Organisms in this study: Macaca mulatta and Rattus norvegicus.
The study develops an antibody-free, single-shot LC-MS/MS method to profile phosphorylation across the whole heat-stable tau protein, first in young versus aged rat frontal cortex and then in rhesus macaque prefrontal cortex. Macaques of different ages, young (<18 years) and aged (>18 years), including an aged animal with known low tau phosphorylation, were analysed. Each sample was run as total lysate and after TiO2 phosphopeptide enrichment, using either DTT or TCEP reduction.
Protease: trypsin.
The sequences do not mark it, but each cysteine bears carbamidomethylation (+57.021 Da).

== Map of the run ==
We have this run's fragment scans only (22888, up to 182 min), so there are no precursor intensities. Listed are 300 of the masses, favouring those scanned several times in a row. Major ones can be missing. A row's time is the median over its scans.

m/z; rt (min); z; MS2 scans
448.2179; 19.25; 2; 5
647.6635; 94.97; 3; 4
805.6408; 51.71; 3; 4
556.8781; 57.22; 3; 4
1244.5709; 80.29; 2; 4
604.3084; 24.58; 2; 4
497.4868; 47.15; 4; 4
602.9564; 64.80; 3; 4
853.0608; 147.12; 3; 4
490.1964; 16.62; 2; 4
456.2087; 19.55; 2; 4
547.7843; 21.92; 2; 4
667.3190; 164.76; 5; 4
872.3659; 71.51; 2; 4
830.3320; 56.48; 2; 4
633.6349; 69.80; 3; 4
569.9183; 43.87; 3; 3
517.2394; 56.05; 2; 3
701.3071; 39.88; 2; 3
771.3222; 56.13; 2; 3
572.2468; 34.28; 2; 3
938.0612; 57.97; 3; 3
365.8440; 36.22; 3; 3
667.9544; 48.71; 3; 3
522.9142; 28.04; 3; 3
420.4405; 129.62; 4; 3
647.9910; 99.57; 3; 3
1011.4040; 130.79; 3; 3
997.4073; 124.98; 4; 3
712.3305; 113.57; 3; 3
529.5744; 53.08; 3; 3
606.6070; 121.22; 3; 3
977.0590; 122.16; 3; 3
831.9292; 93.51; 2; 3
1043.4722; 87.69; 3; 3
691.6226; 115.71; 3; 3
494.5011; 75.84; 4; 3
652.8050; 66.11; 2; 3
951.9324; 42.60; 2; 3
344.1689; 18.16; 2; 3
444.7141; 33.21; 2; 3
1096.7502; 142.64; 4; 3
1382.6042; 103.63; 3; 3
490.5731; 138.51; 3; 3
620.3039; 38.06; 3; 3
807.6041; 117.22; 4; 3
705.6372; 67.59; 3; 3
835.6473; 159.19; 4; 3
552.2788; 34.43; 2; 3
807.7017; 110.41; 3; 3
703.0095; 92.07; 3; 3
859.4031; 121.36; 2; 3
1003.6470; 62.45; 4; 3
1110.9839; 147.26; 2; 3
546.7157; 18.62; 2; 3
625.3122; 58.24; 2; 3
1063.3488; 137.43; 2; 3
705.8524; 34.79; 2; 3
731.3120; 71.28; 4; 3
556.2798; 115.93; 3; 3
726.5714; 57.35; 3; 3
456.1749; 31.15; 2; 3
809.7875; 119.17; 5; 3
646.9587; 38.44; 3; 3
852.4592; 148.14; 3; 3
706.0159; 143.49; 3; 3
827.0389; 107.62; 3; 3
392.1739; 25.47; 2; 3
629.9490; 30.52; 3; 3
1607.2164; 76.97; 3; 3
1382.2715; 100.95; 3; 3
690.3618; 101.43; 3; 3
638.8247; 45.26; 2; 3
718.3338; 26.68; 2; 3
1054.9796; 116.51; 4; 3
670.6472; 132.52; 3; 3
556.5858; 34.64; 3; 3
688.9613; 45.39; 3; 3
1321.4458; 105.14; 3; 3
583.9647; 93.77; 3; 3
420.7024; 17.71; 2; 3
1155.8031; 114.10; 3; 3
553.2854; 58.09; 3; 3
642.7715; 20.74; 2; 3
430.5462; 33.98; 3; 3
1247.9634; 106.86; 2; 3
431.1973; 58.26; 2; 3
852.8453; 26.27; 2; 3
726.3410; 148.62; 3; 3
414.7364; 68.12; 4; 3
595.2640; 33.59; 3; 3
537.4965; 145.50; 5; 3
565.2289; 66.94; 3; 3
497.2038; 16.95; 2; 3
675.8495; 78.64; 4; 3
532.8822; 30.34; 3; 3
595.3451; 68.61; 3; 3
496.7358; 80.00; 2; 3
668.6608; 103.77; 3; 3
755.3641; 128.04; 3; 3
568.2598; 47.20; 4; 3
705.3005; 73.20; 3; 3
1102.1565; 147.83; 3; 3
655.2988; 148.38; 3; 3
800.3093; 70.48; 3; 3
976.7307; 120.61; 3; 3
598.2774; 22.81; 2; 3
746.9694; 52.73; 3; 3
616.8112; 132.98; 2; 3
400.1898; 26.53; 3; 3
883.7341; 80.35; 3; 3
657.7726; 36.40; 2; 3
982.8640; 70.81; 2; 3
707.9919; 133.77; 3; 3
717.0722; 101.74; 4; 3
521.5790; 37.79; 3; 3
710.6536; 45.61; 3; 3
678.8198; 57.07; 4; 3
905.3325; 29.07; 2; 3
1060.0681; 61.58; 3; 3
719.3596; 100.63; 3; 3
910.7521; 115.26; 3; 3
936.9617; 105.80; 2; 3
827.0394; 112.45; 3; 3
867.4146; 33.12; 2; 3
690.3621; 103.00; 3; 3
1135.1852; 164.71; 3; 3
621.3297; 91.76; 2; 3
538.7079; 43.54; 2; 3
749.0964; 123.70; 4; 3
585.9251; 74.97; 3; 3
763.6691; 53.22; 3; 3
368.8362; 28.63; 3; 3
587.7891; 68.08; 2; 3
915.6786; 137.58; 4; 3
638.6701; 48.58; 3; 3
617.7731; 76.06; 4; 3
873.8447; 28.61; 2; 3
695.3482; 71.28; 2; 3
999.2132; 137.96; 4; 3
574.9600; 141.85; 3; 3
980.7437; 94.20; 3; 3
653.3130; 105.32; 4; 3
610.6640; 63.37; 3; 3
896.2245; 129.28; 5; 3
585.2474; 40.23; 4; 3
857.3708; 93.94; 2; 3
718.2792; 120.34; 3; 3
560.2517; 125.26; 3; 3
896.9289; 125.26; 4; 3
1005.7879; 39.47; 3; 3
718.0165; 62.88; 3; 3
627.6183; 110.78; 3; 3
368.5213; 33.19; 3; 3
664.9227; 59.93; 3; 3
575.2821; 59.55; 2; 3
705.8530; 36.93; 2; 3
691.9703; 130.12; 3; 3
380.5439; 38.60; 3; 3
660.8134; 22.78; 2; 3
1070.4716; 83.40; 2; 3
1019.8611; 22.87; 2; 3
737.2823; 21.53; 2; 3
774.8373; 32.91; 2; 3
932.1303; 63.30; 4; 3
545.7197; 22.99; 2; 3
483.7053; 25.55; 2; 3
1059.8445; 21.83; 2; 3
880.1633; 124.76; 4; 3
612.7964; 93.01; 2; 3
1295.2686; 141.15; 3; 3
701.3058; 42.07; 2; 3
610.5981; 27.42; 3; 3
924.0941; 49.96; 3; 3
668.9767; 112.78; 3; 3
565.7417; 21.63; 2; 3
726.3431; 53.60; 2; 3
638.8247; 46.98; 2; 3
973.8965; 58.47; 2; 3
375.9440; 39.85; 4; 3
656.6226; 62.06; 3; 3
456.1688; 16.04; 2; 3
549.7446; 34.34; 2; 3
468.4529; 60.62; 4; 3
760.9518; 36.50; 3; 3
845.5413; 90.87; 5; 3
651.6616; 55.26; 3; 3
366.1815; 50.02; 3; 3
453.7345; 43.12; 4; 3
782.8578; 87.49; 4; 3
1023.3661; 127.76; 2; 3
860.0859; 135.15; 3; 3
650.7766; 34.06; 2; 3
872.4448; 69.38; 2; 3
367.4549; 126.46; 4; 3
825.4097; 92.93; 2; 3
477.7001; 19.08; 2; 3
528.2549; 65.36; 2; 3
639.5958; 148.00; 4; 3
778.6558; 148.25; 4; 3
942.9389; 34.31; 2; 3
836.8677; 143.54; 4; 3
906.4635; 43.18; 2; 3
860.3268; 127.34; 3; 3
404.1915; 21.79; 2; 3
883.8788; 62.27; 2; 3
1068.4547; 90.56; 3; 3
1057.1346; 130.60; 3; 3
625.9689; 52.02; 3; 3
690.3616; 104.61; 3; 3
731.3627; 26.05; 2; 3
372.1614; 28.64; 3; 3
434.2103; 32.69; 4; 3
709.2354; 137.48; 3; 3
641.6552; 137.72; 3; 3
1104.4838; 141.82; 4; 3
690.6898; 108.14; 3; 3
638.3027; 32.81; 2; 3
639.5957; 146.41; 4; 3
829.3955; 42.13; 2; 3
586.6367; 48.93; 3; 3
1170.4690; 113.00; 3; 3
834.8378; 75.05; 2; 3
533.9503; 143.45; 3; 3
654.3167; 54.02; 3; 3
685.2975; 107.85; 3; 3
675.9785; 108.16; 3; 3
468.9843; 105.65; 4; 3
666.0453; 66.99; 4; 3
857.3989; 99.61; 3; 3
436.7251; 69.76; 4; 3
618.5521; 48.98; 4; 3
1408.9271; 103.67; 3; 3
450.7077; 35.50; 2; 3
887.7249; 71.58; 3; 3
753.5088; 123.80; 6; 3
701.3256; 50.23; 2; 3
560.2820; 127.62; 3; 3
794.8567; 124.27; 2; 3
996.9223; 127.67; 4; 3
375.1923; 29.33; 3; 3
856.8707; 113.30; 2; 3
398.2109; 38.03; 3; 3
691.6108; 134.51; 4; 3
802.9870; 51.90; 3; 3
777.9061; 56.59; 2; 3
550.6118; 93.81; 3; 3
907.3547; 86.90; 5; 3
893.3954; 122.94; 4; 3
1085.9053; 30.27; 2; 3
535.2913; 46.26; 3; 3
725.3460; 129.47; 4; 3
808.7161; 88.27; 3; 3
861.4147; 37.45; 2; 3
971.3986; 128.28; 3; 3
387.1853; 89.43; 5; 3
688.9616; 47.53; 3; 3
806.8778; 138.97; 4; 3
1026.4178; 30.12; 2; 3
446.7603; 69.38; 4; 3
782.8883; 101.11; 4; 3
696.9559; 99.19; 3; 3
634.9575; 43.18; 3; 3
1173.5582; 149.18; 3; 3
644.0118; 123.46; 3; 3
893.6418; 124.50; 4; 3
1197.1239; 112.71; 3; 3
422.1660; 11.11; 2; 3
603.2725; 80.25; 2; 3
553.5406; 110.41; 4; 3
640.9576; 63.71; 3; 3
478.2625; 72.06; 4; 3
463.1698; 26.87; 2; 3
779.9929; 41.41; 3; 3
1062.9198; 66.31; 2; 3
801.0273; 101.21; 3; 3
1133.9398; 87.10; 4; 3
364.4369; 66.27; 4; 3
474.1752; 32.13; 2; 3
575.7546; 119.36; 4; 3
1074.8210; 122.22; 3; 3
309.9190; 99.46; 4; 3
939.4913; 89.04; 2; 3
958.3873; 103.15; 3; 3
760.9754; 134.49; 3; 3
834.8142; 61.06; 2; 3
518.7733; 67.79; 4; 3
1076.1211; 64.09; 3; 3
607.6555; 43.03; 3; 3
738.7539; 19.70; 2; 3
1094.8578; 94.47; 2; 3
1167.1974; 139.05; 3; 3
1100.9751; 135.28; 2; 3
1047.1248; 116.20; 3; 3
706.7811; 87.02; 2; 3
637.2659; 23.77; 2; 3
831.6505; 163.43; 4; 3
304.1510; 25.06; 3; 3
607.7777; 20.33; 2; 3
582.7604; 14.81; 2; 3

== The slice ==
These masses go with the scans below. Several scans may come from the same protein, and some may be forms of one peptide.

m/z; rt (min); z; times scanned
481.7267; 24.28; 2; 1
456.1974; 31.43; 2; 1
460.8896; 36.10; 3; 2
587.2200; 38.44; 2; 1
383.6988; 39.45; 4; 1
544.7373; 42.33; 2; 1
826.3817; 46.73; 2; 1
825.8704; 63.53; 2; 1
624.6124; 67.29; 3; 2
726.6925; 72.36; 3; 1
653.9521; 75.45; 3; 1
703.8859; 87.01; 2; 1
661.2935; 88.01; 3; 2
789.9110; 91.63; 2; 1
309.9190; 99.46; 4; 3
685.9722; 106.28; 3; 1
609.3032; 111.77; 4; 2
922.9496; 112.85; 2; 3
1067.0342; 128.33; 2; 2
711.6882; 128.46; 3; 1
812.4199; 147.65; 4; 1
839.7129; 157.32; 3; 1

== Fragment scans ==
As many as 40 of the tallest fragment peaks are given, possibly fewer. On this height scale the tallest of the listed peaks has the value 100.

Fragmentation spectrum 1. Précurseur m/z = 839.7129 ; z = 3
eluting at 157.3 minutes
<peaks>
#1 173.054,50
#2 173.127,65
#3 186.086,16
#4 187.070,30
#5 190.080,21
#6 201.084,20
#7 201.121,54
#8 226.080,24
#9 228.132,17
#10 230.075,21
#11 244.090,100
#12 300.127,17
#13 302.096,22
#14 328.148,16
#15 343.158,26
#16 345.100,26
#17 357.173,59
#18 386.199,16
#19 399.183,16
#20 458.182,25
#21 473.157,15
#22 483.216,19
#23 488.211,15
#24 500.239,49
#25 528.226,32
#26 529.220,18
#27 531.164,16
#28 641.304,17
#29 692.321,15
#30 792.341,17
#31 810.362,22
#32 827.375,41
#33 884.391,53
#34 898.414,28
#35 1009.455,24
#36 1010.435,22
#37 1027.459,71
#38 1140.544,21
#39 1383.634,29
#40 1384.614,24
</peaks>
Match: SLGQNPTEAELQDMINEVDADGNG (confidence 90%)
Protein: Calmodulin-1 (Calm1, P0DP29, Rattus norvegicus)
Peak annotations:
173.054 y2-NH3
173.127 a2
186.086 GQ internal
187.070 DA internal
190.080 y2
201.084 EA internal
201.121 b2
228.132 IN internal
230.075 y3-NH3
244.090 QD internal
300.127 GQN internal
302.096 DAD internal
328.148 PTE internal
343.158 NEV internal
345.100 y4-NH3
357.173 LQD internal
386.199 b4
399.183 PTEA internal
458.182 NEVD internal
483.216 b5-NH3
488.211 LQDM internal
500.239 b5
528.226 PTEAE internal
531.164 y6-NH3
641.304 PTEAEL internal
810.362 b8-NH3
827.375 b8
898.414 b9
1009.455 b10-H2O
1010.435 b10-NH3
1027.459 b10
1140.544 b11
1383.634 b13

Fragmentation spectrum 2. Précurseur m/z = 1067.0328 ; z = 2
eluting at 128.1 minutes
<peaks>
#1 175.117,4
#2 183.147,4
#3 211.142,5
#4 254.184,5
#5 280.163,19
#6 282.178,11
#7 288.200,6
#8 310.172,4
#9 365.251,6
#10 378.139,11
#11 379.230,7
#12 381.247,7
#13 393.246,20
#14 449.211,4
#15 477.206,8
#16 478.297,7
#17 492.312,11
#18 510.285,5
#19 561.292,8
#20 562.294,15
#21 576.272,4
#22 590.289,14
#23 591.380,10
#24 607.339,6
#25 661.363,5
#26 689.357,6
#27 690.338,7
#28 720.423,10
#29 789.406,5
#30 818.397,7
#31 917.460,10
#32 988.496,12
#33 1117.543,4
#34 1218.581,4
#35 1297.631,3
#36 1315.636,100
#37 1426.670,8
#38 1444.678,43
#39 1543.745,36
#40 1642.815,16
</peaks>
Match: LPS[+79.9663]IVVEPTEAGAVESGELR (confidence 99%)
Protein: LBH domain containing 2 (Lbhd2, A0ABK0LLT7, Rattus norvegicus)
Peak annotations:
175.117 y1
183.147 a2
211.142 b2
280.163 b3-H3PO4
288.200 y2
378.139 b3
393.246 b4-H3PO4
477.206 PS[+79.9663]IV internal
492.312 b5-H3PO4
561.292 y5
562.294 a5
576.272 PS[+79.9663]IVV internal
590.289 b5
591.380 b6-H3PO4
661.363 a6
689.357 b6
690.338 y6
720.423 b7-H3PO4
789.406 y7
818.397 b7
917.460 y9
988.496 y10
1117.543 y11
1218.581 y12
1297.631 y13-H2O
1315.636 y13
1426.670 y14-H2O
1444.678 y14
1543.745 y15
1642.815 y16

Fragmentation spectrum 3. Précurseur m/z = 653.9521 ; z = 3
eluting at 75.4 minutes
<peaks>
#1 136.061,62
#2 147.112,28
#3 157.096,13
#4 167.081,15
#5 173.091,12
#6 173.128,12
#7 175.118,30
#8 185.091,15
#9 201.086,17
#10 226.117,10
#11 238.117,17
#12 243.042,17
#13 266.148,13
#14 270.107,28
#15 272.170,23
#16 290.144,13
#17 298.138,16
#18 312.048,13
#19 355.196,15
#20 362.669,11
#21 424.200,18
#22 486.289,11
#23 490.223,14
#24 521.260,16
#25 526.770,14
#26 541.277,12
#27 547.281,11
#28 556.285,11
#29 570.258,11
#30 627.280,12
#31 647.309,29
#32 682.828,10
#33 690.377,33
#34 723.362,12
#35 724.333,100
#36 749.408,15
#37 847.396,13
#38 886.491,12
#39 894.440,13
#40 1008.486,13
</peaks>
Match: AES[+79.9663]LDAPSTNGLPHAEDR (confidence 99%)
Protein: NHS like 3 (Nhsl3, A0A8I6B5N9, Rattus norvegicus)
Peak annotations:
173.091 a2
175.118 y1
201.086 b2
270.107 b3-H3PO4
290.144 y2
362.669 y6++
490.223 y4
627.280 y5
647.309 y12++
682.828 y13++
724.333 y6
894.440 y8
1008.486 y9

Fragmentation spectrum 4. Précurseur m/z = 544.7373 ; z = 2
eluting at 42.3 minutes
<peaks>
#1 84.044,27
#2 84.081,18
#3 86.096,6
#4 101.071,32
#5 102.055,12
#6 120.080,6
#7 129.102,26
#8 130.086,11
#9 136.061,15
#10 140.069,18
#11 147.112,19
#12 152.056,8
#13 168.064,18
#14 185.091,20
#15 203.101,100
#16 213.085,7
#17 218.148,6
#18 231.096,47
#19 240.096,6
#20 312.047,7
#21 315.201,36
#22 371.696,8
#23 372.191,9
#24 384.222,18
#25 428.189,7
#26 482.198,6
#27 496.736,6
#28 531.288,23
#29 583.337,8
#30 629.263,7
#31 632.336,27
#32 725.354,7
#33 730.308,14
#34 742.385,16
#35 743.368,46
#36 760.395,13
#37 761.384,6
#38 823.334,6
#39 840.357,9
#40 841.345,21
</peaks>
Match: TEQTFS[+79.9663]PAK (confidence 99%)
Protein: Adducin 1 (ADD1, F7HMH8, Macaca mulatta)
Peak annotations:
84.044 imm. E-H2O
84.081 imm. K-NH3
101.071 imm. Q
102.055 imm. E
120.080 imm. F
129.102 y1-H2O
130.086 y1-NH3
147.112 y1
203.101 a2
213.085 b2-H2O
218.148 y2
231.096 b2
315.201 y3
384.222 y4-H3PO4
482.198 y4
531.288 y5-H3PO4
629.263 y5
632.336 y6-H3PO4
730.308 y6
760.395 y7-H3PO4
840.357 y7-H2O
841.345 y7-NH3

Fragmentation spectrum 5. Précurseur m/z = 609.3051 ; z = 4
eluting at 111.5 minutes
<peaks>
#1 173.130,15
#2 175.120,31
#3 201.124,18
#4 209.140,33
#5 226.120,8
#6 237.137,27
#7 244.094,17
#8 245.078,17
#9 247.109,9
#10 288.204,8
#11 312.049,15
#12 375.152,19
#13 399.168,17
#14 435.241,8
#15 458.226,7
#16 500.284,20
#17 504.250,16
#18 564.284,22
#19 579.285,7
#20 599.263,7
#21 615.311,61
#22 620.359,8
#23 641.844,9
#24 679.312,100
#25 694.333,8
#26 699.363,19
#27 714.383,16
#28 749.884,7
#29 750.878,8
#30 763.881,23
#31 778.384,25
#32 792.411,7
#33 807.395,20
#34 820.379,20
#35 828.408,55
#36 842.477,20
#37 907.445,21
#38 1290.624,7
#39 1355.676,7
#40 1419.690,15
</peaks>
Match: IAEFKEAFSLFDKDGDGTITTK isolated at M+1 (confidence 30%); alternatively LAEFKEAFSLFDKDGDGTITTK isolated at M+1 (confidence 30%)
These differ only by I and L, which have the same mass.
Protein: Calmodulin-1 (Calm1, P0DP29, Rattus norvegicus), if the peptide is right
Peak annotations for the leading candidate:
620.359 y6
792.411 y8
907.445 y9

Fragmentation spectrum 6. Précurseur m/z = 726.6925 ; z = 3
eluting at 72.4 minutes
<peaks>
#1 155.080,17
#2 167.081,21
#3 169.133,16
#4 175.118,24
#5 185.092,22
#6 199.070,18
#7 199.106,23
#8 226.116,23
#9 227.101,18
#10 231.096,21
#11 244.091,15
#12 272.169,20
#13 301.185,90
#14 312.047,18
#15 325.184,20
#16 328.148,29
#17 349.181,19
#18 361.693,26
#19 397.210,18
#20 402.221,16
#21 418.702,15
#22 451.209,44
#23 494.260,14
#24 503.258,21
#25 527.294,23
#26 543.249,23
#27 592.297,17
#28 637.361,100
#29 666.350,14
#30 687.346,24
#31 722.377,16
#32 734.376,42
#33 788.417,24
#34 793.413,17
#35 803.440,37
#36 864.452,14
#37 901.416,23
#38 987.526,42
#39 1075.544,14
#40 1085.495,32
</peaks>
Match: GTPTPQVQAAAAPSPS[+79.9663]PPAAPGK (confidence 60%)
Protein: LBH domain containing 2 (Lbhd2, A0ABK0LLT7, Rattus norvegicus), if the peptide is right
Peak annotations:
155.080 PG internal
167.081 PS-H2O internal
185.092 PS internal
199.106 TP internal
226.116 PQ internal
301.185 y3
325.184 PQV internal
402.221 y9-H3PO4++
451.209 y9++
494.260 y11-H3PO4++
543.249 y11++
637.361 y7
803.440 y9-H3PO4
901.416 y9
987.526 y11-H3PO4
1075.544 b12-H2O
1085.495 y11

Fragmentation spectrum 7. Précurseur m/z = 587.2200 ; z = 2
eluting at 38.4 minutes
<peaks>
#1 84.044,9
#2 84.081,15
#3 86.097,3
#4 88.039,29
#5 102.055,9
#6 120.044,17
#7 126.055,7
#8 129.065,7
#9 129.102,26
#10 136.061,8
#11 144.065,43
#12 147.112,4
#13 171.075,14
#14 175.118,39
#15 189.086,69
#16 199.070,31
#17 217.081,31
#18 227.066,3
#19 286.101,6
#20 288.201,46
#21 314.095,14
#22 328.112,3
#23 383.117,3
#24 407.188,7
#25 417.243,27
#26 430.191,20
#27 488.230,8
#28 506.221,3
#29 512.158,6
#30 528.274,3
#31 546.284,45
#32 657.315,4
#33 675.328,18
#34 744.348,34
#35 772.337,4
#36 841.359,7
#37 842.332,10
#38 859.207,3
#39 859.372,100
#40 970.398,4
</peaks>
Match: DTDS[+79.9663]EEEIR (confidence 99%)
Protein: Calmodulin-1 (Calm1, P0DP29, Rattus norvegicus) (or a close relative)
Peak annotations:
84.044 imm. E-H2O
86.097 imm. L/I
88.039 a1
102.055 imm. E
175.118 y1
189.086 a2
199.070 b2-H2O
217.081 b2
288.201 y2
314.095 b3-H2O
417.243 y3
430.191 y7-H3PO4++
528.274 y4-H2O
546.284 y4
657.315 y5-H2O
675.328 y5
744.348 y6-H3PO4
842.332 y6
859.372 y7-H3PO4

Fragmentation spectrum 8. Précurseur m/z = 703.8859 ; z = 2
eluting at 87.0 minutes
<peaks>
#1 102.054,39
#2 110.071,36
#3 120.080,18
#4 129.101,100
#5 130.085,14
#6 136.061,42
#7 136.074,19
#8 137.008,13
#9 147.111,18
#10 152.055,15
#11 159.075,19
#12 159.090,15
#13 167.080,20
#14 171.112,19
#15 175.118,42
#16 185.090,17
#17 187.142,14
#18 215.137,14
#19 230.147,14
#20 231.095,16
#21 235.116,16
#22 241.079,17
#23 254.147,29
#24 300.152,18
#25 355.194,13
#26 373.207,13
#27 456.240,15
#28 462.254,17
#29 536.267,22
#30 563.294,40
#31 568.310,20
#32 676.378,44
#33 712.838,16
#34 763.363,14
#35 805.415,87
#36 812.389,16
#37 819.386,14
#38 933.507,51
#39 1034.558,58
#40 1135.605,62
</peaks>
Match: GTITTKELGTVMR (confidence 99%)
Protein: Calmodulin-1 (Calm1, P0DP29, Rattus norvegicus)
Peak annotations:
102.054 imm. E
159.075 b2
171.112 LG internal
175.118 y1
187.142 TI-CO internal
215.137 TI internal
230.147 TK internal
254.147 b3-H2O
300.152 ELG internal
355.194 b4-H2O
373.207 b4
456.240 b5-H2O
563.294 y5
568.310 y10++
676.378 y6
805.415 y7
933.507 y8
1034.558 y9
1135.605 y10

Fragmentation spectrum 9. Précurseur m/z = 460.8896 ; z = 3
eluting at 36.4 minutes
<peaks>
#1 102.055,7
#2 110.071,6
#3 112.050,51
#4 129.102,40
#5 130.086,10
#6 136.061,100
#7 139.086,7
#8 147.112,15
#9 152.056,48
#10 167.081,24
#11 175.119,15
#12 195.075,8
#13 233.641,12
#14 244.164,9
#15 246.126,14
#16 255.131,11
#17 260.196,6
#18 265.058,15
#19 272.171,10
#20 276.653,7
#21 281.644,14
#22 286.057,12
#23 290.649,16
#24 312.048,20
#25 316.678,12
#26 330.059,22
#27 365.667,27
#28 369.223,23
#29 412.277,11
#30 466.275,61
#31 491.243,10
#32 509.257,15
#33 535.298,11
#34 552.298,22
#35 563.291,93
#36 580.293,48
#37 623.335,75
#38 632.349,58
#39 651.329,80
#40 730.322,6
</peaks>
Match: RHGASAAPS[+79.9663]PPPR (confidence 99%)
Protein: TBC1 domain family, member 10b (Predicted) (Tbc1d10b, A6I9M3, Rattus norvegicus)
Peak annotations:
110.071 imm. H
175.119 y1
233.641 y4++
246.126 b5-H2O++
255.131 b5++
265.058 PS[+79.9663] internal
272.171 y2
281.644 b6-H2O++
290.649 b6++
316.678 y6-H3PO4++
365.667 y6++
369.223 y3
466.275 y4
491.243 b5-H2O
509.257 b5
535.298 y5-H3PO4
552.298 a6
580.293 b6
623.335 a7
632.349 y6-H3PO4
651.329 b7
730.322 y6

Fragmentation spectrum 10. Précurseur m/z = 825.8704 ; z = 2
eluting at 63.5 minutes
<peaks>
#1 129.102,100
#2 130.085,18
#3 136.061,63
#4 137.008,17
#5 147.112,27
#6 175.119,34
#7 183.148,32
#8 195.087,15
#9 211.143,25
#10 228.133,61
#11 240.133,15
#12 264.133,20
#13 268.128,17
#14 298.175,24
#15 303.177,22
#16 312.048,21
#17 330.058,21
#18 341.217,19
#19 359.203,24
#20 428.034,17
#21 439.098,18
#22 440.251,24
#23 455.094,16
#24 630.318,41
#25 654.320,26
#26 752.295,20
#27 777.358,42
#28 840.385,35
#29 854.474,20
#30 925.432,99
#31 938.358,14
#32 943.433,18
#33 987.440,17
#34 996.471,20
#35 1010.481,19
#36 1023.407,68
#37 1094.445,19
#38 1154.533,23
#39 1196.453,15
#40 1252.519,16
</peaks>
Match: STPLSAAPES[+79.9663]PTEGAR (confidence 90%)
Protein: LBH domain containing 2 (Lbhd2, A0ABK0LLT7, Rattus norvegicus)
Peak annotations:
175.119 y1
240.133 AAP internal
268.128 b3-H2O
298.175 PLS internal
303.177 y3
440.251 PLSAA internal
630.318 y6
925.432 y9-H3PO4
996.471 y10-H3PO4
1023.407 y9
1094.445 y10
1154.533 y12-H3PO4
1252.519 y12

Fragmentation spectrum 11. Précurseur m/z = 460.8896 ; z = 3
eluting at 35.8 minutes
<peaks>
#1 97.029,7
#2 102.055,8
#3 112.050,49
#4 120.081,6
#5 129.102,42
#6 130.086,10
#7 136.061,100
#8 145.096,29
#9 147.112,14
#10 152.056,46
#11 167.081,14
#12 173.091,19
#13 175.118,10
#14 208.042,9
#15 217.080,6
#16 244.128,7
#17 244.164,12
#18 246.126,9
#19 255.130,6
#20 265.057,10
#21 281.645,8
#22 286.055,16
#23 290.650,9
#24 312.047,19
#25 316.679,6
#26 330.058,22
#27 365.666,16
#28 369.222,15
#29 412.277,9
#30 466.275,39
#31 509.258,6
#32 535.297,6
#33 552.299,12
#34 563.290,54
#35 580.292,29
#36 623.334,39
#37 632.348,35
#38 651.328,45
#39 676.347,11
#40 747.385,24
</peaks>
Same precursor as scan 9. Recurring here: that scan's b5++, b6, b6++, b7, y1, y3, y4 and y6++.
Match: RHGASAAPS[+79.9663]PPPR (confidence 99%)
Protein: TBC1 domain family, member 10b (Predicted) (Tbc1d10b, A6I9M3, Rattus norvegicus)
Peak annotations:
175.118 y1
246.126 b5-H2O++
255.130 b5++
281.645 b6-H2O++
290.650 b6++
316.679 y6-H3PO4++
365.666 y6++
369.222 y3
466.275 y4
509.258 b5
535.297 y5-H3PO4
552.299 a6
580.292 b6
623.334 a7
632.348 y6-H3PO4
651.328 b7

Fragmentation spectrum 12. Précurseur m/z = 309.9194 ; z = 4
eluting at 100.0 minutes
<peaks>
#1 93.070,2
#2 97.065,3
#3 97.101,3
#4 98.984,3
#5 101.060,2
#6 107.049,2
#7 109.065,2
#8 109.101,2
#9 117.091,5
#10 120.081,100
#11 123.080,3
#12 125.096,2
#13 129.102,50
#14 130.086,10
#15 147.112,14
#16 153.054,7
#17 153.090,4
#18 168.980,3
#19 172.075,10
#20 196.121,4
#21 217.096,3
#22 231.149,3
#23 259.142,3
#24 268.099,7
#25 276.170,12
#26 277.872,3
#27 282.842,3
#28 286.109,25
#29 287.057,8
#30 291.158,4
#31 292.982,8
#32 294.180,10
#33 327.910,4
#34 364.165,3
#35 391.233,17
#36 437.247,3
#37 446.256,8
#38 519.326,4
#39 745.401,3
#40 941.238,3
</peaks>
Match: KFS[+79.9663]FKKPFK (confidence 99%)
Protein: MARCKS-related protein (Marcksl1, Q9EPH2, Rattus norvegicus)
Peak annotations:
120.081 imm. F
129.102 y1-H2O
130.086 y1-NH3
147.112 y1
196.121 y3++
259.142 b2-NH3
276.170 b2
294.180 y2
391.233 y3
519.326 y4

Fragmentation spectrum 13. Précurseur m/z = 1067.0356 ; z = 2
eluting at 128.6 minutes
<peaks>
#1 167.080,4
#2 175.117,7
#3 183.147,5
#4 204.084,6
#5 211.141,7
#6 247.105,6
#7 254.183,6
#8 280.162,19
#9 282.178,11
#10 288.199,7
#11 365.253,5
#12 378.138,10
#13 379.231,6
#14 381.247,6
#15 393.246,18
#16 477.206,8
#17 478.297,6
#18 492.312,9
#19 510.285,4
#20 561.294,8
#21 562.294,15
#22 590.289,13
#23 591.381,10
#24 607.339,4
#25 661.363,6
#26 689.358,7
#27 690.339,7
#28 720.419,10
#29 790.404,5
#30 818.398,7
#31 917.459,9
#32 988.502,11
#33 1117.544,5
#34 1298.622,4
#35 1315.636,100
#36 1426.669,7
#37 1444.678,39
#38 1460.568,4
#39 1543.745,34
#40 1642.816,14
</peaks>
Same precursor as scan 2. Shared peaks include that scan's y6, y9, y10, y11, y13, y14, y15 and y16.
Match: LPS[+79.9663]IVVEPTEAGAVESGELR (confidence 90%)
Protein: LBH domain containing 2 (Lbhd2, A0ABK0LLT7, Rattus norvegicus)
Peak annotations:
175.117 y1
183.147 a2
211.141 b2
280.162 b3-H3PO4
288.199 y2
378.138 b3
393.246 b4-H3PO4
477.206 PS[+79.9663]IV internal
492.312 b5-H3PO4
561.294 y5
562.294 a5
590.289 b5
591.381 b6-H3PO4
661.363 a6
689.358 b6
690.339 y6
720.419 b7-H3PO4
790.404 a7
818.398 b7
917.459 y9
988.502 y10
1117.544 y11
1315.636 y13
1426.669 y14-H2O
1444.678 y14
1543.745 y15
1642.816 y16

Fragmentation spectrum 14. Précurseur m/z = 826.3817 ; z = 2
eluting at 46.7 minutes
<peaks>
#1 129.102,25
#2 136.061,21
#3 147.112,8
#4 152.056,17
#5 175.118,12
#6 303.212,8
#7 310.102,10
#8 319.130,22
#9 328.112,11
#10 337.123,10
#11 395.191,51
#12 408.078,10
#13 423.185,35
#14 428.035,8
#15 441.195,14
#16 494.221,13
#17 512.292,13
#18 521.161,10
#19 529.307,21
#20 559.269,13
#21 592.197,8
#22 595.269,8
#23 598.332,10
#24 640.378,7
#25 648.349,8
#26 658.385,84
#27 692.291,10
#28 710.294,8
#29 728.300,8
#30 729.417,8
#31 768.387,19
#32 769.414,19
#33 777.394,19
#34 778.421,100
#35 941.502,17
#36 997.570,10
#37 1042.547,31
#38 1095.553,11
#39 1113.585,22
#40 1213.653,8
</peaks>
Match: EES[+79.9663]LATDPAPGTQKK (confidence 99%)
Protein: RCG31964, isoform CRA_e (rCG_31964, A6KDT6, Rattus norvegicus)
Peak annotations:
129.102 y1-H2O
147.112 y1
328.112 b3-H3PO4
408.078 b3-H2O
441.195 b4-H3PO4
521.161 b4-H2O
592.197 b5-H2O
640.378 y6-H2O
648.349 y13-H3PO4++
658.385 y6
728.300 b7-H3PO4
729.417 y7
777.394 parent-H3PO4++
941.502 y9
1042.547 y10
1113.585 y11

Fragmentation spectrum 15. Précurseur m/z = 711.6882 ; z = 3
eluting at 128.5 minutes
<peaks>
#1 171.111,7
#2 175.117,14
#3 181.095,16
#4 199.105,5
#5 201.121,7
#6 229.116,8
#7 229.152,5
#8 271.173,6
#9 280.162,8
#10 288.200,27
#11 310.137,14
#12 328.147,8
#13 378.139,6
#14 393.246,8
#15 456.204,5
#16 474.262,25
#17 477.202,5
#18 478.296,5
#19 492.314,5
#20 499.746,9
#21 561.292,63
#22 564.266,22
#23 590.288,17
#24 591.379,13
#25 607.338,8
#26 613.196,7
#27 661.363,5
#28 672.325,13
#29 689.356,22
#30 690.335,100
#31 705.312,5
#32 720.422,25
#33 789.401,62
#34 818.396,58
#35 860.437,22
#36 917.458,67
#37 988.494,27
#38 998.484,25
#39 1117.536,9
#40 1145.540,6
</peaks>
Same neutral mass as scan 2, at another charge and at about the same time. Recurring here: scan 2's y1, y2, y5, y6, y7, y9, y10 and y11.
Match: LPS[+79.9663]IVVEPTEAGAVESGELR (confidence 99%)
Protein: LBH domain containing 2 (Lbhd2, A0ABK0LLT7, Rattus norvegicus)
Peak annotations:
171.111 AV internal
175.117 y1
181.095 PT-H2O internal
199.105 PT internal
201.121 VE-CO internal
229.116 VE internal
271.173 y2-NH3
280.162 b3-H3PO4
288.200 y2
310.137 EPT-H2O internal
328.147 EPT internal
378.139 b3
393.246 b4-H3PO4
456.204 PTEAG internal
474.262 y4
477.202 PS[+79.9663]IV internal
492.314 b5-H3PO4
561.292 y5
590.288 b5
591.379 b6-H3PO4
661.363 a6
672.325 y6-H2O
689.356 b6
690.335 y6
705.312 PS[+79.9663]IVVE internal
720.422 b7-H3PO4
789.401 y7
818.396 b7
860.437 y8
917.458 y9
988.494 y10
998.484 b9-H2O
1117.536 y11
1145.540 b10

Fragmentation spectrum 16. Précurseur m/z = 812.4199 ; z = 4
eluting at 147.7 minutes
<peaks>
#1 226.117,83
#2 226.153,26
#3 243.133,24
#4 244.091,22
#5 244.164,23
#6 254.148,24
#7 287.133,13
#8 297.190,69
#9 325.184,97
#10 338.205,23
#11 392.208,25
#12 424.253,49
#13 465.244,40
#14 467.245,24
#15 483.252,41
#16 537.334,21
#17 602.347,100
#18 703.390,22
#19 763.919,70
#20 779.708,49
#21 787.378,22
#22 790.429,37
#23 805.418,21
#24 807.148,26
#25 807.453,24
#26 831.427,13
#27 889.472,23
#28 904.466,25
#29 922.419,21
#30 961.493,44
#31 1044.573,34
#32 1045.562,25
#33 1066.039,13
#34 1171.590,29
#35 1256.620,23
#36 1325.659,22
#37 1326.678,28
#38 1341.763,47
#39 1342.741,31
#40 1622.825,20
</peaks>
Match: ASAGPVPGAVVIAEGLHPSLPS[+79.9663]PTGNSTPLGTSK (confidence 70%); alternatively ASAGPVPGAVVIAEGLHPS[+79.9663]LPSPTGNSTPLGTSK (confidence 15%)
These differ only in where the modification sits.
Protein: TBC1 domain family, member 10b (Predicted) (Tbc1d10b, A6I9M3, Rattus norvegicus)
Peak annotations for the leading candidate:
226.117 AGP internal
254.148 GPV internal
287.133 b4
325.184 AGPV internal
392.208 y4
424.253 PGAVV internal
465.244 b6-H2O
483.252 b6
537.334 PGAVVI internal
602.347 y6
703.390 y7
763.919 b17++
790.429 y8
904.466 y9
961.493 y10
1171.590 y24-H3PO4++
1325.659 y14-H3PO4
1622.825 y17-H3PO4

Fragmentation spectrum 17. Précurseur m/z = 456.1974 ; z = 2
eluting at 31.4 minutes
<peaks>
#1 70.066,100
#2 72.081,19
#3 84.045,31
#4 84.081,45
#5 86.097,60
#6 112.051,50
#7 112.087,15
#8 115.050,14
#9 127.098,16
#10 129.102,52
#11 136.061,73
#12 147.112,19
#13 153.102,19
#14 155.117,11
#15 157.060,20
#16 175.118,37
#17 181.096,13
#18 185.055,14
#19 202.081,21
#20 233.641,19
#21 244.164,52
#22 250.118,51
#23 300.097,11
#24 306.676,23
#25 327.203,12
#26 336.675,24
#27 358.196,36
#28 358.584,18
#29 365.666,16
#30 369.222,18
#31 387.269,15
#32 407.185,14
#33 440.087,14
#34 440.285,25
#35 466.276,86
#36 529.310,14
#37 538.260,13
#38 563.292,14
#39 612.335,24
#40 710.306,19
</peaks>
Match: SNGDLT[+79.9663]PK (confidence 99%)
Protein: MARCKS-related protein (Marcksl1, Q9EPH2, Rattus norvegicus)
Peak annotations:
70.066 imm. P
84.081 imm. K-NH3
86.097 imm. L/I
129.102 y1-H2O
147.112 y1
185.055 b2-NH3
202.081 b2
244.164 y2
327.203 y3-H3PO4
440.285 y4-H3PO4
538.260 y4
612.335 y6-H3PO4
710.306 y6

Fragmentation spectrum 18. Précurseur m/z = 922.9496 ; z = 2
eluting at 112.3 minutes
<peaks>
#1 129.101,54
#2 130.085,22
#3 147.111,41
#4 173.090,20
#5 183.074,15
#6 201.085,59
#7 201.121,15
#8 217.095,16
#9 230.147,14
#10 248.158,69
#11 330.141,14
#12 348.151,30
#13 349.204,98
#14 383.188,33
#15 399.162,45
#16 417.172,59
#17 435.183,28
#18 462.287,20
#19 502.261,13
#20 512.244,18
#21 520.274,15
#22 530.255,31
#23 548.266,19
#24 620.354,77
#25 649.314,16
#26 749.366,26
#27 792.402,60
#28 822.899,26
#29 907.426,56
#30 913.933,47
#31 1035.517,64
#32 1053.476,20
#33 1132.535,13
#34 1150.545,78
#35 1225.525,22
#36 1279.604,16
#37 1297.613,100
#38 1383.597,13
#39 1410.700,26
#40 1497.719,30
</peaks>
Match: EAFSLFDKDGDGTITTK (confidence 99%)
Protein: Calmodulin-1 (Calm1, P0DP29, Rattus norvegicus)
Peak annotations:
129.101 y1-H2O
130.085 y1-NH3
147.111 y1
173.090 a2
183.074 b2-H2O
201.085 b2
201.121 SL internal
230.147 y2-H2O
248.158 y2
330.141 b3-H2O
348.151 b3
349.204 y3
417.172 b4-H2O
435.183 b4
462.287 y4
520.274 a5
530.255 b5-H2O
548.266 b5
620.354 y6
649.314 y12++
749.366 y14++
792.402 y8
822.899 y15++
907.426 y9
913.933 parent-H2O++
1035.517 y10
1053.476 b9
1132.535 y11-H2O
1150.545 y11
1225.525 b11
1279.604 y12-H2O
1297.613 y12
1383.597 b13
1410.700 y13
1497.719 y14

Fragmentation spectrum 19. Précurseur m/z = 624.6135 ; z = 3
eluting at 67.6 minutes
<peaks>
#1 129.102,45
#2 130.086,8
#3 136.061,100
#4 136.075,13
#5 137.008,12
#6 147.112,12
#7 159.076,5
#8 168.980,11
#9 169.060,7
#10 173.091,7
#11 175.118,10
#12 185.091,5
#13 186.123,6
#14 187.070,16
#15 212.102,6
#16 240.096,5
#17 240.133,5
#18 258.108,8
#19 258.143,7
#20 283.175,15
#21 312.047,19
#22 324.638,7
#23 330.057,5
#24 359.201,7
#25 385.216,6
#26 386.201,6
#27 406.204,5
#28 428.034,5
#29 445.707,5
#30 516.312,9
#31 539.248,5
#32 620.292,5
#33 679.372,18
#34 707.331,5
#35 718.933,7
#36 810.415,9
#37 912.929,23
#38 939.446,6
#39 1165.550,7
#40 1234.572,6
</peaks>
Match: EGAPGKS[+79.9663]PEEMYIQQK (confidence 99%)
Protein: Beta-catenin-interacting protein 1 (CLSTN1, F7HLC1, Macaca mulatta)
Peak annotations:
129.102 y1-H2O
130.086 y1-NH3
136.075 imm. Y
147.112 y1
159.076 a2
169.060 b2-H2O
187.070 b2
240.096 b3-H2O
258.108 b3
258.143 y2-NH3
283.175 PGK internal
385.216 y3-H2O
386.201 y3-NH3
516.312 y4
679.372 y5
810.415 y6
1165.550 y9
1234.572 y10-H3PO4

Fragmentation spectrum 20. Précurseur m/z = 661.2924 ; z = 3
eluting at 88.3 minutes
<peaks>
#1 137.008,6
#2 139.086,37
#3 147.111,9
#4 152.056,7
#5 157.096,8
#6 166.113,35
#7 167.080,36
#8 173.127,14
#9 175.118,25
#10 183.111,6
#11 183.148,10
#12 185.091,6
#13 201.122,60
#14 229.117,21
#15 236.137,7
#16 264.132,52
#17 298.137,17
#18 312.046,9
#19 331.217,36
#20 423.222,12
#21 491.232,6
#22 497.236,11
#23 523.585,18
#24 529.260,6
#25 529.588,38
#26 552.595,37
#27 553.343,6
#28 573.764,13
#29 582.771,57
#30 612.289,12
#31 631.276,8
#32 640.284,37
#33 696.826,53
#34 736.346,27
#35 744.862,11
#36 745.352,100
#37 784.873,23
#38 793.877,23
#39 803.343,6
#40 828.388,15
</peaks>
Match: unidentified

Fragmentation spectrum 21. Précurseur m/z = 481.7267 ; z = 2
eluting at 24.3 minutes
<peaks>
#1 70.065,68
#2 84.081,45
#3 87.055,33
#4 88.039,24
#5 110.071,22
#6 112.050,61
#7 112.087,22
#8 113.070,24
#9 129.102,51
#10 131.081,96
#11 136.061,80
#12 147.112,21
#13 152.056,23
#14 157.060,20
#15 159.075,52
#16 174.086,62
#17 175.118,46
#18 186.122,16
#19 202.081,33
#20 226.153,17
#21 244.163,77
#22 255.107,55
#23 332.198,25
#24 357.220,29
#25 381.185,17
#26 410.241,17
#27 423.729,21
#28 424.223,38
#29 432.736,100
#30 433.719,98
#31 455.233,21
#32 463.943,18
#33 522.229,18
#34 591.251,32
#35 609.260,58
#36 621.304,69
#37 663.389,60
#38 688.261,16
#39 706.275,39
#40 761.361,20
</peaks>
Match: NSPRPS[+79.9663]PK (confidence 99%)
Protein: SLAIN motif family, member 2 (Slain2, G3V6A2, Rattus norvegicus)
Peak annotations:
70.065 imm. P
84.081 imm. K-NH3
87.055 a1
112.087 imm. R-NH3
129.102 y1-H2O
147.112 y1
174.086 a2
202.081 b2
226.153 y2-H2O
244.163 y2
332.198 y6-H3PO4++
381.185 y6++
410.241 y4-H3PO4
432.736 parent-H3PO4++
455.233 b4
621.304 b6-H3PO4
663.389 y6-H3PO4
761.361 y6

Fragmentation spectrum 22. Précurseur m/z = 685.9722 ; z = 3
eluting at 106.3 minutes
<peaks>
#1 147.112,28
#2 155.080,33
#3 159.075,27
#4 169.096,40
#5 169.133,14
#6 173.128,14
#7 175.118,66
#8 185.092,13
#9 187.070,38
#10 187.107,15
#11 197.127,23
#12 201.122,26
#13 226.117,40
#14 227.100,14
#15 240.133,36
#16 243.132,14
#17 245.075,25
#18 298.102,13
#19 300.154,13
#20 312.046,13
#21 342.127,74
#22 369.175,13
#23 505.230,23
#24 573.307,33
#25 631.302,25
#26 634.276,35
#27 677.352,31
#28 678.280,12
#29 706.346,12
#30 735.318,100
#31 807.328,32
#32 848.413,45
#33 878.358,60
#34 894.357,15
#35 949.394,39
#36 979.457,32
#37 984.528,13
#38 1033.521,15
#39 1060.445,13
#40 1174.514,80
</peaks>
Match: NLS[+79.9663]PPSVSSQMITEESNR (confidence 50%); alternatively NLSPPS[+79.9663]VSSQMITEESNR (confidence 15%); alternatively NLSPPSVSS[+79.9663]QMITEESNR (confidence 10%); alternatively NLSPPSVS[+79.9663]SQMITEESNR (confidence 10%)
These differ only in where the modification sits.
Protein: Ring finger protein 214 (Rnf214, D4A3V4, Rattus norvegicus)
Peak annotations for the leading candidate:
175.118 y1
505.230 y4
634.276 y5
677.352 b7-H3PO4
735.318 y6
848.413 y7
949.394 b9
979.457 y8
1060.445 b10-NH3

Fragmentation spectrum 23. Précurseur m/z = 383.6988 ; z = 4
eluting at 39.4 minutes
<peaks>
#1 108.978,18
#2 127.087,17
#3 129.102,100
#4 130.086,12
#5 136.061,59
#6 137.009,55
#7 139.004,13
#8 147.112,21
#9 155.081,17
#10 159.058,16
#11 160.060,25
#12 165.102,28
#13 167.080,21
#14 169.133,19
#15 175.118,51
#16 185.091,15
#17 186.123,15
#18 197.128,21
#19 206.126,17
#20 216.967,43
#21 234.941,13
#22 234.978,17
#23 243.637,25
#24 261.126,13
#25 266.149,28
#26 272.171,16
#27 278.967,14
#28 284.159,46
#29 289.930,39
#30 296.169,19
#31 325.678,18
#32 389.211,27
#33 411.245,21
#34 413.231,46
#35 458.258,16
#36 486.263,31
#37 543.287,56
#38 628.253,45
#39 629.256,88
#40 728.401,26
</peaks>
Match: none found

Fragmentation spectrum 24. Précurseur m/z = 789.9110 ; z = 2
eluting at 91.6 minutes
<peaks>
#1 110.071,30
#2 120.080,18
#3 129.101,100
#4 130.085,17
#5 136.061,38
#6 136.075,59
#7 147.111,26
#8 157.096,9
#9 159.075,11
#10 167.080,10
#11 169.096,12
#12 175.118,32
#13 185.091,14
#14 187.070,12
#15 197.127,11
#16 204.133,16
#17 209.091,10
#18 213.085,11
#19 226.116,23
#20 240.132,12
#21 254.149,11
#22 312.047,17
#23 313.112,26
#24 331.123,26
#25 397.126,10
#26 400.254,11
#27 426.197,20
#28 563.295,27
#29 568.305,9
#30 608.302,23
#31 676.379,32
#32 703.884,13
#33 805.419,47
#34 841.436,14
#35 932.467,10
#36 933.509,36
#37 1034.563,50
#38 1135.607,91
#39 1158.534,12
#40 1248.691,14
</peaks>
Against scan 8, this peptide measures about 172.05 Da heavier. Recurring here: scan 8's y1, y5, y6, y7, y8, y9, y10 and y10++. Moved by the same mass: scan 8's b2 to 331.123 (b4 here).
Match: GDGTITTKELGTVMR (confidence 99%)
Protein: Calmodulin-1 (Calm1, P0DP29, Rattus norvegicus)
Peak annotations:
159.075 GT internal
175.118 y1
313.112 b4-H2O
331.123 b4
426.197 b5-H2O
563.295 y5
568.305 y10++
676.379 y6
703.884 y13++
805.419 y7
933.509 y8
1034.563 y9
1135.607 y10
1248.691 y11

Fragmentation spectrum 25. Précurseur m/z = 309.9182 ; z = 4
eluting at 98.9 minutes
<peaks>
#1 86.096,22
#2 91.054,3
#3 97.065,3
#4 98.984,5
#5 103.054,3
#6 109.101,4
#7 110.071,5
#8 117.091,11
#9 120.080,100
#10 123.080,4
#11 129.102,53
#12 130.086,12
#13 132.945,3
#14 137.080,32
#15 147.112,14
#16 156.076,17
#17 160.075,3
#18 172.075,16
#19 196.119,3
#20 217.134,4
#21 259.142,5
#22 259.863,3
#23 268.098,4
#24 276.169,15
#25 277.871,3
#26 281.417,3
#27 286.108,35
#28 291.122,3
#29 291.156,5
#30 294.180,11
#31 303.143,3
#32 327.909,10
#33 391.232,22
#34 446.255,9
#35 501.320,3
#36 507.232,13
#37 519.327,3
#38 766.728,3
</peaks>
The same precursor as scan 12. The peaks in common include scan 12's b2, y1, y2, y3, y3++ and y4.
Match: KFS[+79.9663]FKKPFK (confidence 99%)
Protein: MARCKS-related protein (Marcksl1, Q9EPH2, Rattus norvegicus)
Peak annotations:
120.080 imm. F
129.102 y1-H2O
130.086 y1-NH3
147.112 y1
196.119 y3++
259.142 b2-NH3
276.169 b2
294.180 y2
391.232 y3
501.320 y4-H2O
519.327 y4

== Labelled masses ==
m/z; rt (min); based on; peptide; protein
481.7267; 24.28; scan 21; NSPRPS[+79.9663]PK; Slain2
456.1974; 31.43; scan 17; SNGDLT[+79.9663]PK; Marcksl1
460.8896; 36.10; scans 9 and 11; RHGASAAPS[+79.9663]PPPR; Tbc1d10b
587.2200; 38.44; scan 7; DTDS[+79.9663]EEEIR; Calm1 (or a close relative)
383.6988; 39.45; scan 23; unassigned; -
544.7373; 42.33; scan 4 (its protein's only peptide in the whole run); TEQTFS[+79.9663]PAK; ADD1 (rests on one peptide)
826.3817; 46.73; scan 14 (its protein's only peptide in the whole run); EES[+79.9663]LATDPAPGTQKK; RCG31964, isoform CRA_e (A6KDT6) (rests on one peptide)
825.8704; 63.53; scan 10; STPLSAAPES[+79.9663]PTEGAR; Lbhd2
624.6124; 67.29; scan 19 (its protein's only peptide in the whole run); EGAPGKS[+79.9663]PEEMYIQQK; CLSTN1 (rests on one peptide)
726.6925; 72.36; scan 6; GTPTPQVQAAAAPSPS[+79.9663]PPAAPGK (uncertain); Lbhd2, if the peptide is right
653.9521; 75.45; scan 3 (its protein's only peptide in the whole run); AES[+79.9663]LDAPSTNGLPHAEDR; Nhsl3 (rests on one peptide)
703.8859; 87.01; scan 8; GTITTKELGTVMR; Calm1
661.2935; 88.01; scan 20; unassigned; -
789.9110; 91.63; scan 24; GDGTITTKELGTVMR; Calm1
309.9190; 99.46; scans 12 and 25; KFS[+79.9663]FKKPFK; Marcksl1
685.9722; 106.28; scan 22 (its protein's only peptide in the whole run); NLS[+79.9663]PPSVSSQMITEESNR (site uncertain); Rnf214 (rests on one peptide)
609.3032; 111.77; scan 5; IAEFKEAFSLFDKDGDGTITTK isolated at M+1 (only a guess); Calm1, if the peptide is right
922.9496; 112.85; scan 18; EAFSLFDKDGDGTITTK; Calm1
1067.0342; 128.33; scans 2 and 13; LPS[+79.9663]IVVEPTEAGAVESGELR; Lbhd2
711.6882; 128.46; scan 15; LPS[+79.9663]IVVEPTEAGAVESGELR; Lbhd2
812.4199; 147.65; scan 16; ASAGPVPGAVVIAEGLHPSLPS[+79.9663]PTGNSTPLGTSK (site uncertain); Tbc1d10b
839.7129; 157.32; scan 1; SLGQNPTEAELQDMINEVDADGNG; Calm1

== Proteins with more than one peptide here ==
- Scans 1, 7, 8, 18 and 24: 5 peptides of Calmodulin-1 (Calm1, P0DP29, Rattus norvegicus). These scans cover residues 15-62 and 79-87 of its 149 residues. 1 of the peptides could also come from a close relative. Scan 5 may belong here too.
- Scans 2, 10, 13 and 15: 2 peptides of LBH domain containing 2 (Lbhd2, A0ABK0LLT7, Rattus norvegicus). These scans cover residues 60-75 and 96-115 of its 177 residues. Scan 6 may belong here too.
- Scans 9, 11 and 16: 2 peptides of TBC1 domain family, member 10b (Predicted) (Tbc1d10b, A6I9M3, Rattus norvegicus). These scans cover residues 14-26 and 669-702 of its 795 residues.
- Scans 12, 17 and 25: 2 peptides of MARCKS-related protein (Marcksl1, Q9EPH2, Rattus norvegicus). These scans cover residues 36-43 and 91-99 of its 199 residues.